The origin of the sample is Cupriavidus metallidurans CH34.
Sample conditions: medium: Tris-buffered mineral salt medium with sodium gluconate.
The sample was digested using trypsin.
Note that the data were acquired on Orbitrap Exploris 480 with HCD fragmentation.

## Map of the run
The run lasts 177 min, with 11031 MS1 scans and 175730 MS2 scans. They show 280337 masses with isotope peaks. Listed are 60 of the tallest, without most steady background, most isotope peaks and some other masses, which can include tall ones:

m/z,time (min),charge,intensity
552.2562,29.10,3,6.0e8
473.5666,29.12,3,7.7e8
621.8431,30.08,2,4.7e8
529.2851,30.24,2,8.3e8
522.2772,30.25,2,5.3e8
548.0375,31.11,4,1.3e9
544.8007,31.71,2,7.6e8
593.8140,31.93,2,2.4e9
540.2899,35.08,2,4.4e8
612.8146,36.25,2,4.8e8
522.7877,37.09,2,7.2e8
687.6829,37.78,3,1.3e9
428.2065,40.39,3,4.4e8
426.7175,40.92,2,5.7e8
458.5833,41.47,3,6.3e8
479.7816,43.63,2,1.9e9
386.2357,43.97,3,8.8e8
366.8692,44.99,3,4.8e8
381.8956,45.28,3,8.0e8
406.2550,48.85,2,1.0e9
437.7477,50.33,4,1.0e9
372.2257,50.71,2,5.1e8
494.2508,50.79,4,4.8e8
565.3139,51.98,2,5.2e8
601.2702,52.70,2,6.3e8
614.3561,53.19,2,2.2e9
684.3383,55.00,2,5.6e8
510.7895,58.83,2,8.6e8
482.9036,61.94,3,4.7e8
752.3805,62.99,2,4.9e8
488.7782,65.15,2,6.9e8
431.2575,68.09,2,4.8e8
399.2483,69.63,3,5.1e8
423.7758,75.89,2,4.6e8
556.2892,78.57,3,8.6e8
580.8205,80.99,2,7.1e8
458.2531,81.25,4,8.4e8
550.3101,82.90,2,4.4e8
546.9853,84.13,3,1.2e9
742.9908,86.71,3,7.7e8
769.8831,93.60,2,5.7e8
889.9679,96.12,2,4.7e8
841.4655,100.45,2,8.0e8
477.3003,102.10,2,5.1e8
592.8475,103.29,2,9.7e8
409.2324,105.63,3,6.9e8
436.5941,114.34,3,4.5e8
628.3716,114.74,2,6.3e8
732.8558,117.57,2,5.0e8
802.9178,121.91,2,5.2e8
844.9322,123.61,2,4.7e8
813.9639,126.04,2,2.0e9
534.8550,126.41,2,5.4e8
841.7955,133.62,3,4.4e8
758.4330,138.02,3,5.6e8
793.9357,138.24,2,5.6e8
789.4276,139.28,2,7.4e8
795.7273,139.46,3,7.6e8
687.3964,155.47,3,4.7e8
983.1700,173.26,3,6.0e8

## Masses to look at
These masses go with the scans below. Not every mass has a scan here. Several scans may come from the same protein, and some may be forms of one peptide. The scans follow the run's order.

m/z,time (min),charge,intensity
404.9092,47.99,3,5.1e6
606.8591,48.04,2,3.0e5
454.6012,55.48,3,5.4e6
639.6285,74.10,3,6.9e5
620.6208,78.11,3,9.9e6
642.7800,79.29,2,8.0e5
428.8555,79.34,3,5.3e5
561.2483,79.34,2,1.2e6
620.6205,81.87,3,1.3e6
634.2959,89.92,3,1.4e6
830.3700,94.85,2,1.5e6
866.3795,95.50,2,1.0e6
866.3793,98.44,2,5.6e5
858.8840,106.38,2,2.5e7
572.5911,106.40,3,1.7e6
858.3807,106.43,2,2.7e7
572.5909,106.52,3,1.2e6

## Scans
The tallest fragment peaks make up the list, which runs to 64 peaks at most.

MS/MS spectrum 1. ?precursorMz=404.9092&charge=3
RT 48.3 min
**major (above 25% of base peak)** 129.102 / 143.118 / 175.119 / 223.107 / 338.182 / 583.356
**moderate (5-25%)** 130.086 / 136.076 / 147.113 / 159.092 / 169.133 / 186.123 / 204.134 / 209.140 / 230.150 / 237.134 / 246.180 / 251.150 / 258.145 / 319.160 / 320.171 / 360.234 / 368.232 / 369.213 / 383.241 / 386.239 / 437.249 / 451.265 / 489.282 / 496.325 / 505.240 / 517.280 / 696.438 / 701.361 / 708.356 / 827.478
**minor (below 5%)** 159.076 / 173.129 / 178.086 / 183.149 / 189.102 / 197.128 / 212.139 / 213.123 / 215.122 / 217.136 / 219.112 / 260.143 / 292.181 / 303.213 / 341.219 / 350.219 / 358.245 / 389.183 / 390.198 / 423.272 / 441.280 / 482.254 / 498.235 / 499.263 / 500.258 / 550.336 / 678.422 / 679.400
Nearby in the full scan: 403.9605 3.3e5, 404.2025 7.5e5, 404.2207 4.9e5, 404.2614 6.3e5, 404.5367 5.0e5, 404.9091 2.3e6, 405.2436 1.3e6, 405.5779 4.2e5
Peak assignments: y1-H2O (129.102), y1-NH3 (130.086), y1 (147.113), b2-H2O (212.139), b2-NH3 (213.123), b2 (230.150), y2 (246.180), int TGV (258.145), y5^2+ (292.181), int SLH-H2O (320.171), int SLH (338.182), int LHV (350.219), a4 (358.245), b4-H2O (368.232), b4-NH3 (369.213), y3 (383.241), b4 (386.239), int TGVM (389.183), int SLHV (437.249), int LSLH (451.265), a5 (489.282), y4 (496.325), b5-NH3 (500.258), b5 (517.280), y5 (583.356), y6-H2O (678.422), y6 (696.438), y7 (827.478)
Best hit: KTGVMLSLHVK (99%)
Source protein: Isocitrate dehydrogenase [NADP] (icdA, Q1LGX5)

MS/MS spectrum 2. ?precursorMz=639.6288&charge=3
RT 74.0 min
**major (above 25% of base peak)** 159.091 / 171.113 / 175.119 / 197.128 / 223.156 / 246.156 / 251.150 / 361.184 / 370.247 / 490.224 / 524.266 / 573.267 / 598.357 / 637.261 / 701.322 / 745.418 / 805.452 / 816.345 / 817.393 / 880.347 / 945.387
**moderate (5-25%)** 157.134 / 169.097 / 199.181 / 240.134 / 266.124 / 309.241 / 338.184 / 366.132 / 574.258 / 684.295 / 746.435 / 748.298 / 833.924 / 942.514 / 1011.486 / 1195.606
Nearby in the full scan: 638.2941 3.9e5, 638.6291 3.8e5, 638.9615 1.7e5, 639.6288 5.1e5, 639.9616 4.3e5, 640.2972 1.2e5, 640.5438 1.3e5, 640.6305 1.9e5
Peak assignments: y1 (175.119), b2-NH3 (240.134), y2 (246.156), y3 (361.184), b3 (370.247), y4 (490.224), y5-CH4SO (573.267), b5 (598.357), y5 (637.261), y6-CH4SO (701.322), b6 (745.418), y6-NH3 (748.298), y7-CH4SO (816.345), y7 (880.347), y8-CH4SO (945.387)
Best hit: K[+57.0215]ALLDFYEDQM[+15.9949]EDAR (40%) or [+57.0215]-KALLDFYEDQM[+15.9949]EDAR (35%)
Too few site-determining ions to place the modification firmly.
Source protein: Isocitrate dehydrogenase [NADP] (icdA, Q1LGX5), if the peptide is right

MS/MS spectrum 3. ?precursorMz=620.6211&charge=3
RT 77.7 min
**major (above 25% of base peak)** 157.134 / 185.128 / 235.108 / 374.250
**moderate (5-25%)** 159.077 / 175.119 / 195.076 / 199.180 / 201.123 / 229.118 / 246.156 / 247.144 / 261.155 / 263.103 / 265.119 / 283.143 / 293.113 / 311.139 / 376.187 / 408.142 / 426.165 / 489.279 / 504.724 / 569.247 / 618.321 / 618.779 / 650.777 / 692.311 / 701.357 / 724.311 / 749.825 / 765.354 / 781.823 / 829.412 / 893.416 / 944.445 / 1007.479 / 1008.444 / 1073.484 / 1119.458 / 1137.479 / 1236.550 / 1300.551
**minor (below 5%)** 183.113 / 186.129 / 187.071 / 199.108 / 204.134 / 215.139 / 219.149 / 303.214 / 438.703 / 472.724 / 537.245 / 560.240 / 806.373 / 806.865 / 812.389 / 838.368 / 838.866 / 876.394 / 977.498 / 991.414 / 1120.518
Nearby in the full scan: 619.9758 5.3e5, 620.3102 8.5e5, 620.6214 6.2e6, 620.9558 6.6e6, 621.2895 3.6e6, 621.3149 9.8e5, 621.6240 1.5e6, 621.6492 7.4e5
Peak assignments: a2 (157.134), int DA-CO (159.077), b2 (185.128), int DA (187.071), int LD-CO (201.123), int LD (229.118), int DF-CO (235.108), int DF (263.103), int YE-CO (265.119), int FY-CO (283.143), int YE (293.113), y2 (303.214), int FY (311.139), y3 (374.250), int LDF (376.187), int YED (408.142), int DFY (426.165), y7-NH3^2+ (438.703), y8-CH4SO^2+ (472.724), y4 (489.279), y8^2+ (504.724), y9-CH4SO^2+ (537.245), y9-H2O^2+ (560.240), y9^2+ (569.247), y5 (618.321), y10-CH4SO^2+ (618.779), y10^2+ (650.777), y11-CH4SO^2+ (692.311), y6-CH4SO (701.357), y11^2+ (724.311), y12-CH4SO^2+ (749.825), y6 (765.354), y12^2+ (781.823), y13-CH4SO^2+ (806.373), y7-CH4SO (829.412), y13^2+ (838.368), y13^2+ iso1 (838.866), y7-NH3 (876.394), y7 (893.416), y8-CH4SO (944.445), y8-NH3 (991.414), y8 (1008.444), y9-CH4SO (1073.484), y9 (1137.479), y10-CH4SO (1236.550), y10 (1300.551)
Best hit: ALLDFYEDQM[+15.9949]EDARK (99%)
Source protein: Isocitrate dehydrogenase [NADP] (icdA, Q1LGX5)

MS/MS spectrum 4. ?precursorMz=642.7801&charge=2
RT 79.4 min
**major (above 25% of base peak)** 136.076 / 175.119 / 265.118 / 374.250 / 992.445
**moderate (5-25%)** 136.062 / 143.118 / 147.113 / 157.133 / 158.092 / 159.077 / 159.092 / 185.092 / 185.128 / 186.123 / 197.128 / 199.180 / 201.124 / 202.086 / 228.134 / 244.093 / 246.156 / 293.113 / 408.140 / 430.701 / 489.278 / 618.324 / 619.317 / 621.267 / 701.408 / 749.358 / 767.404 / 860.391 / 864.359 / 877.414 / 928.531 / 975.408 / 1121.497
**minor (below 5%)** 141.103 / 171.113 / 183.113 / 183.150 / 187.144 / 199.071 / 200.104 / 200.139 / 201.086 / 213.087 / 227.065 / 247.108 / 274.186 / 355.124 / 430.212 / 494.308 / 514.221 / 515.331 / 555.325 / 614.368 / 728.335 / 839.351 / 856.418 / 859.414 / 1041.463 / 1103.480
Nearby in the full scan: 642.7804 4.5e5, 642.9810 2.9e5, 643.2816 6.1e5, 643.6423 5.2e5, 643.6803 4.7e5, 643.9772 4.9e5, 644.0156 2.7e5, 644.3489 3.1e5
Compared with scan 3, the neutral mass is about 575.30 Da lighter. Recurring here: scan 3's y3, y4 and y5.
Peak assignments: Imm-Y (136.076), y1 (147.113), int DQ (244.093), a2 (265.118), b2 (293.113), y3 (374.250), b3 (408.140), y7-H2O^2+ (430.212), y7-NH3^2+ (430.701), y4 (489.278), y5 (618.324), y6 (749.358), y7-H2O (859.414), y7-NH3 (860.391), y7 (877.414), y8 (992.445), y9-H2O (1103.480), y9 (1121.497)
Best hit: YEDQMEDARK (99%)
Source protein: Isocitrate dehydrogenase [NADP] (icdA, Q1LGX5)

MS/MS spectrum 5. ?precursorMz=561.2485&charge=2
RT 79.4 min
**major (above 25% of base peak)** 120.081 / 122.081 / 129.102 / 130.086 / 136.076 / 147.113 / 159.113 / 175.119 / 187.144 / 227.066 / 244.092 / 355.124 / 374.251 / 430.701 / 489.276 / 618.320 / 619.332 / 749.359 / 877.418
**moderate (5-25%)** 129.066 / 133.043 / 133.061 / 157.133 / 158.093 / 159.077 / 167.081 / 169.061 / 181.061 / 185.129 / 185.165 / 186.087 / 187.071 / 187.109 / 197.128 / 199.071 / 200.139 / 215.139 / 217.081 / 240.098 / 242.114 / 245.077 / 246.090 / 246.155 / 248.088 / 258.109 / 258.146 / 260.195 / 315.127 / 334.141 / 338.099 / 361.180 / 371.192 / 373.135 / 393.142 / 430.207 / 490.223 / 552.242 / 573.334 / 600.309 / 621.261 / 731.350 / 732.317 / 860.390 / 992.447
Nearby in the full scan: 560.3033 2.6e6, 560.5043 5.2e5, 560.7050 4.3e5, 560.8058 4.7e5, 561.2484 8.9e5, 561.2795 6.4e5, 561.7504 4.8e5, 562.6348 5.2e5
Compared with scan 4, the neutral mass is about 163.06 Da lighter. Recurring here: that scan's y1, y3, y4, y5, y6, y7 and y8. Moved by the same mass: that scan's b3 to 245.077 (b2 here).
Peak assignments: y1-H2O (129.102), y1-NH3 (130.086), y1 (147.113), int DA-CO (159.077), int DA (187.071), a2 (217.081), b2-H2O (227.066), int DQ (244.092), b2 (245.077), b3-H2O (355.124), b3 (373.135), y3 (374.251), y7-H2O^2+ (430.207), y7-NH3^2+ (430.701), y4 (489.276), prec-H2O^2+ (552.242), y5-H2O (600.309), y5 (618.320), y6-H2O (731.350), y6 (749.359), y7-NH3 (860.390), y7 (877.418), y8 (992.447)
Best hit: EDQMEDARK (99%)
Source protein: Isocitrate dehydrogenase [NADP] (icdA, Q1LGX5)

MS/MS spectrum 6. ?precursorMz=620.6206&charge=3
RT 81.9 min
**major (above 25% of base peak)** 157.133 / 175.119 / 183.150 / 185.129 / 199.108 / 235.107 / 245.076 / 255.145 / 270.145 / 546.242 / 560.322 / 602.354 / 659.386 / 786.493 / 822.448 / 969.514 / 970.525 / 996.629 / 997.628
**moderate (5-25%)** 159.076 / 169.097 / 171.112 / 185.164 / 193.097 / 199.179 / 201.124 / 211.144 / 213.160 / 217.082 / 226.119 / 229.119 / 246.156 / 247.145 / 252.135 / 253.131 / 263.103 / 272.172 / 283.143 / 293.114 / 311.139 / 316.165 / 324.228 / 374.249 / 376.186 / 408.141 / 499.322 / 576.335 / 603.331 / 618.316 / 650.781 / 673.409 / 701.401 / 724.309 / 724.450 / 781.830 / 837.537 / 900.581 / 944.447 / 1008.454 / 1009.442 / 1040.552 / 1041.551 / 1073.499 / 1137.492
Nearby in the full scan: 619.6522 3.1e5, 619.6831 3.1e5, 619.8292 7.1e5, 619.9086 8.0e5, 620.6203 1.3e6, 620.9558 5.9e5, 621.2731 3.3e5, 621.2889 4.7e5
The same precursor as scan 3, but 4 min later. Shared peaks include that scan's b2, y3, y5, y8, y9, y10^2+, y11^2+ and y12^2+.
Peak assignments: a2 (157.133), b2 (185.129), y3 (374.249), y5 (618.316), y10^2+ (650.781), y11^2+ (724.309), y12^2+ (781.830), y8-CH4SO (944.447), y8 (1008.454), y9 (1137.492)
Best hit: ALLDFYEDQM[+15.9949]EDARK (99%)
Source protein: Isocitrate dehydrogenase [NADP] (icdA, Q1LGX5)
Further peaks fit a co-eluting peptide: TPAFYVGALGSR (2+), giving y1 (175.119), b2 (199.108), b3 (270.145), y7 (659.386), y8 (822.448), y9 (969.514), y10 (1040.552)

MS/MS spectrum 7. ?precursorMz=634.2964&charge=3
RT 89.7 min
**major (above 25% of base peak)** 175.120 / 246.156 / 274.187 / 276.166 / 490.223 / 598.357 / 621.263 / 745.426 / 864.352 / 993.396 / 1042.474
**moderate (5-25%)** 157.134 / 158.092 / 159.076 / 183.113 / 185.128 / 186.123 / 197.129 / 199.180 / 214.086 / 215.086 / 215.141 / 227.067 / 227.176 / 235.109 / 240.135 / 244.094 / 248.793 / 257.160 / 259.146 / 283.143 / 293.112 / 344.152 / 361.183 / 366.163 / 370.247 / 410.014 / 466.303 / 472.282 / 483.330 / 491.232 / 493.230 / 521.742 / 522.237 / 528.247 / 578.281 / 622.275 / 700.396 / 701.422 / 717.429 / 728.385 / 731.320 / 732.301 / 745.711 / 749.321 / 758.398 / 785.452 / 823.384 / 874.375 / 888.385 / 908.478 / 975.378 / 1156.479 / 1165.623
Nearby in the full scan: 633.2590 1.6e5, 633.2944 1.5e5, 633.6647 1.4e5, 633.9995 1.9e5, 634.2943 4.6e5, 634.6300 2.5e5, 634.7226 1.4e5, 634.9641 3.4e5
Peak assignments: int AL-CO (157.134), y1-NH3 (158.092), y1 (175.120), int AL (185.128), b1 (186.123), int LL-CO (199.180), int LL (227.176), b2-NH3 (240.135), int DQ (244.094), y2 (246.156), b2 (257.160), int YE (293.112), y3-NH3 (344.152), y3 (361.183), y6-H2O^2+ (366.163), b3 (370.247), b4-NH3 (466.303), b4 (483.330), y4 (490.223), b5 (598.357), y5 (621.263), a6 (717.429), b6-NH3 (728.385), y6-H2O (731.320), y6-NH3 (732.301), b6 (745.426), y6 (749.321), y7 (864.352), b7 (908.478), y8-H2O (975.378), y8 (993.396), y9 (1156.479)
Best hit: [+57.0215]-KALLDFYEDQMEDAR (60%) or K[+57.0215]ALLDFYEDQMEDAR (30%)
Too few site-determining ions to place the modification firmly.
Source protein: Isocitrate dehydrogenase [NADP] (icdA, Q1LGX5)

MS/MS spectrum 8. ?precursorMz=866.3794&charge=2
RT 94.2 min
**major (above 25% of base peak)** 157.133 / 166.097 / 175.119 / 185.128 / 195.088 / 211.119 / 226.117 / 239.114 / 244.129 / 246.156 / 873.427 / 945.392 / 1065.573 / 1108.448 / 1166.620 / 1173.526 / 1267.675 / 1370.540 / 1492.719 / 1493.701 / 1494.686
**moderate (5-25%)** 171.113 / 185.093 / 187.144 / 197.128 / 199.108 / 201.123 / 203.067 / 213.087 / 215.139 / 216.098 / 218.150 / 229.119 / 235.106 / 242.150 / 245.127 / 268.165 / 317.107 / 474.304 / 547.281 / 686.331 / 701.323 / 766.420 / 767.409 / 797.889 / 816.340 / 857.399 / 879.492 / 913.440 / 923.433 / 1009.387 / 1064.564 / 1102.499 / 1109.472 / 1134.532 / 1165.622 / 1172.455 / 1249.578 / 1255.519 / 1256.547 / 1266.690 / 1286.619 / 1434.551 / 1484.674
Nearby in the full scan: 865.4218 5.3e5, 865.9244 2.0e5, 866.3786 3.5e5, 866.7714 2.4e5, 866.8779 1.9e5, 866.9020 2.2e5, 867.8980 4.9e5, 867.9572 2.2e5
Compared with scan 6, this peptide measures about 128.10 Da lighter. The peaks in common include that scan's b2. Moved by the same mass: that scan's y3 to 246.156 (y2 here), y9 to 1009.387 (y8 here).
Peak assignments: a2 (157.133), y1 (175.119), b2 (185.128), y2 (246.156), y6-CH4SO (701.323), y8-CH4SO (945.392), y8 (1009.387), y9-CH4SO (1108.448), y9 (1172.455), y10-CH4SO (1255.519), y11 (1434.551)
Best hit: ALLDFYEDQM[+15.9949]EDAR (90%)
Source protein: Isocitrate dehydrogenase [NADP] (icdA, Q1LGX5)

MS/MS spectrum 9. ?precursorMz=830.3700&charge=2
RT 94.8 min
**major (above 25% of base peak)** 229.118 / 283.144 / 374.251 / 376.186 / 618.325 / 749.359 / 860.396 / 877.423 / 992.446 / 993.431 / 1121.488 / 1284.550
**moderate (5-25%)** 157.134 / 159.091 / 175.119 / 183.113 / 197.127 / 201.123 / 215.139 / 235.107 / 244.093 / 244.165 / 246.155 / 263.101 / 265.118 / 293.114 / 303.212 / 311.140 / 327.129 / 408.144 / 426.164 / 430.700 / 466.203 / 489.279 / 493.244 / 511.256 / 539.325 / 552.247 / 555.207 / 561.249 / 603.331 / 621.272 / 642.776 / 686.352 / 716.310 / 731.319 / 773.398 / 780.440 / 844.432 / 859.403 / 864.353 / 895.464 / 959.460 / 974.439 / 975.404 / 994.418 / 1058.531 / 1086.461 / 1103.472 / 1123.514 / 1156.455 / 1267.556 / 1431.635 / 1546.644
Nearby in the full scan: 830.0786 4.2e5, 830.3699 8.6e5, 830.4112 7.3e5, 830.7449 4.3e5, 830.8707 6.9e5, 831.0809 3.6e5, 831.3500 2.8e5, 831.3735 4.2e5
Compared with scan 4, this peptide measures about 375.18 Da heavier. Recurring here: scan 4's y3, y4, y5, y6, y7, y8 and y9.
Peak assignments: a2 (201.123), b2 (229.118), int DF-CO (235.107), int DQ (244.093), int DF (263.101), int YE-CO (265.118), int FY-CO (283.144), int YE (293.114), y2 (303.212), int FY (311.140), y3 (374.251), b3 (376.186), int DFY (426.164), y7-NH3^2+ (430.700), y4 (489.279), y9-H2O^2+ (552.247), int DFYE (555.207), y9^2+ (561.249), y5 (618.325), y10^2+ (642.776), y11^2+ (716.310), y6 (749.359), y7-H2O (859.403), y7-NH3 (860.396), y7 (877.423), y8-H2O (974.439), y8 (992.446), y9-H2O (1103.472), y9 (1121.488), y10 (1284.550), y11 (1431.635), y12 (1546.644)
Best hit: LDFYEDQMEDARK (99%)
Source protein: Isocitrate dehydrogenase [NADP] (icdA, Q1LGX5)

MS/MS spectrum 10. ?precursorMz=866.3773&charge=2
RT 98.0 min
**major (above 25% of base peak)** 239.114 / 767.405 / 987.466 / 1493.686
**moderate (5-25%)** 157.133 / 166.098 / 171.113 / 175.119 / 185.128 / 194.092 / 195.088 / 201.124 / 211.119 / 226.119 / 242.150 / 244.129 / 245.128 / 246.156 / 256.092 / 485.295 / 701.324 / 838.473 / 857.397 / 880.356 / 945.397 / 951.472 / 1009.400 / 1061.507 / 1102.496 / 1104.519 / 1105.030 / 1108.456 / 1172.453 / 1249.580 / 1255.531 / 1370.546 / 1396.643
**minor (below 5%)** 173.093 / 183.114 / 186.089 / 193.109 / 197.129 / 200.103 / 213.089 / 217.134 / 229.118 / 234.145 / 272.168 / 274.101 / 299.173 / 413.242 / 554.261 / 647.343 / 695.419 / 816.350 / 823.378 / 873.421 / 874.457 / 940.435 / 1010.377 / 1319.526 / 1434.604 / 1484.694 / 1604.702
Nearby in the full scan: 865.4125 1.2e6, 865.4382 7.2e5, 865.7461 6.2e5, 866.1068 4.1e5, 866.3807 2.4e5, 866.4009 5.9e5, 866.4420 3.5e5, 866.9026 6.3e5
The same precursor as scan 8, but 4 min later. Shared peaks include that scan's b2, y1, y2, y8 and y9.
Peak assignments: a2 (157.133), y1 (175.119), b2 (185.128), y2 (246.156), b4 (413.242), y6-CH4SO (701.324), y7-CH4SO (816.350), y7 (880.356), y8-CH4SO (945.397), y8 (1009.400), y9-CH4SO (1108.456), y9 (1172.453), y10-CH4SO (1255.531), y10 (1319.526), y11-CH4SO (1370.546)
Best hit: ALLDFYEDQM[+15.9949]EDAR (90%)
Source protein: Isocitrate dehydrogenase [NADP] (icdA, Q1LGX5)

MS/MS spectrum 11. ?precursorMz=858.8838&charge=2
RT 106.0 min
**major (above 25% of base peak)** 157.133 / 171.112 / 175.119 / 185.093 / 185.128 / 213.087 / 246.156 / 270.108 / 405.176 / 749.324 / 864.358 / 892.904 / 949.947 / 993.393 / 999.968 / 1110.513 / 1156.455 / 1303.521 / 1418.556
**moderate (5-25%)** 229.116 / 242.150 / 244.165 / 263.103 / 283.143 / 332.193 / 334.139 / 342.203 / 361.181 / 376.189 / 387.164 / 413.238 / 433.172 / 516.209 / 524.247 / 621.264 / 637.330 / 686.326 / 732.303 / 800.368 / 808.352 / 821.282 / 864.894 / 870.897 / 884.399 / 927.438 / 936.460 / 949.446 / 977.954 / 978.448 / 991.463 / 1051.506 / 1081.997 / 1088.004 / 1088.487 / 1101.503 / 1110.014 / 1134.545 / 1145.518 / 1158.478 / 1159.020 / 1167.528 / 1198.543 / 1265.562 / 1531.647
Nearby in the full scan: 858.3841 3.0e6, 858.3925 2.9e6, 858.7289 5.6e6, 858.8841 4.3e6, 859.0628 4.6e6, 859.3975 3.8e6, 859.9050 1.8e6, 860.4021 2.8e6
Peak assignments: a2 (157.133), y1 (175.119), b2 (185.128), int LD (229.116), y2 (246.156), int DF (263.103), int LLD (342.203), y3 (361.181), int LDF (376.189), b4 (413.238), y5 (621.264), y6-NH3 (732.303), y6 (749.324), y7 (864.358), y8 (993.393), y9 (1156.455), y10 (1303.521), y11 (1418.556), y12 (1531.647)
Best hit: ALLDFYEDQMEDAR isolated at M+1 (99%)
Source protein: Isocitrate dehydrogenase [NADP] (icdA, Q1LGX5)

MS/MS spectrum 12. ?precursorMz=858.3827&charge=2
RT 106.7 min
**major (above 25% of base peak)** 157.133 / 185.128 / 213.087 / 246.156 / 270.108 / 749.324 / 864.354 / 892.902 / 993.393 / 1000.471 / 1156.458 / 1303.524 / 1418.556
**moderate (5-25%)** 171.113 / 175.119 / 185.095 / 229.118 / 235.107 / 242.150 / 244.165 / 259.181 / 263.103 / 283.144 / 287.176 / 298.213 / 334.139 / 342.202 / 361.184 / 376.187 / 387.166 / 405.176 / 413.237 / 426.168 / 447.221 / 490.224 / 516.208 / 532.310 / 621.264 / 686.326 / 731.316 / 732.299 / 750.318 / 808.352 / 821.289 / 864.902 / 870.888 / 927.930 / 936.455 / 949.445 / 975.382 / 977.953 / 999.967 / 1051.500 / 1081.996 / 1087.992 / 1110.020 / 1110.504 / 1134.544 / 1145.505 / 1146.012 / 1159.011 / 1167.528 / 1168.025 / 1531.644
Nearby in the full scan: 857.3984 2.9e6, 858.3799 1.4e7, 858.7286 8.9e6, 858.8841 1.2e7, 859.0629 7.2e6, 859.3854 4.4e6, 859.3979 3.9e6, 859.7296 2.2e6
Compared with scan 10, the neutral mass is about 15.99 Da lighter. The peaks in common include scan 10's b2, b4, y1 and y2. Shifted by that mass: scan 10's y7 to 864.354, y8 to 993.393, y9 to 1156.458, y10 to 1303.524.
Peak assignments: a2 (157.133), y1 (175.119), b2 (185.128), int LD (229.118), int DF-CO (235.107), y2 (246.156), int DF (263.103), b3 (298.213), int LLD (342.202), y3 (361.184), int LDF (376.187), b4 (413.237), int DFY (426.168), y4 (490.224), y5 (621.264), y6-H2O (731.316), y6-NH3 (732.299), y6 (749.324), y7 (864.354), y8-H2O (975.382), y8 (993.393), y9 (1156.458), y10 (1303.524), y11 (1418.556), y12 (1531.644)
Best hit: ALLDFYEDQMEDAR (99%)
Source protein: Isocitrate dehydrogenase [NADP] (icdA, Q1LGX5)

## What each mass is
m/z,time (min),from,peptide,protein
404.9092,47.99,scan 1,KTGVMLSLHVK,icdA
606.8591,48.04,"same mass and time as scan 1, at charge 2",KTGVMLSLHVK,icdA
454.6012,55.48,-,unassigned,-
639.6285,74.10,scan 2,K[+57.0215]ALLDFYEDQM[+15.9949]EDAR (only a guess),"icdA, if the peptide is right"
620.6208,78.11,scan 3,ALLDFYEDQM[+15.9949]EDARK,icdA
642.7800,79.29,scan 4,YEDQMEDARK,icdA
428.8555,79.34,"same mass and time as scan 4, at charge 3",YEDQMEDARK,icdA
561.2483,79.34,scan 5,EDQMEDARK,icdA
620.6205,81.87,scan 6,ALLDFYEDQM[+15.9949]EDARK,icdA
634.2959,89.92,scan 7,[+57.0215]-KALLDFYEDQMEDAR (site uncertain),icdA
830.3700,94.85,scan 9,LDFYEDQMEDARK,icdA
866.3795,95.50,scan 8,ALLDFYEDQM[+15.9949]EDAR,icdA
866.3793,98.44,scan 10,ALLDFYEDQM[+15.9949]EDAR,icdA
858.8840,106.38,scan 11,ALLDFYEDQMEDAR isolated at M+1,icdA
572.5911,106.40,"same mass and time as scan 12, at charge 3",ALLDFYEDQMEDAR,icdA
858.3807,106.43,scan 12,ALLDFYEDQMEDAR,icdA
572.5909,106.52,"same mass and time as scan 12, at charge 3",ALLDFYEDQMEDAR,icdA

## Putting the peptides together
- Scans 1, 3, 4, 5, 6, 7, 8, 9, 10, 11 and 12: 7 peptides of Isocitrate dehydrogenase [NADP] (icdA, Q1LGX5). These scans cover residues 232-257 of its 747 residues. Scan 2 may belong here too.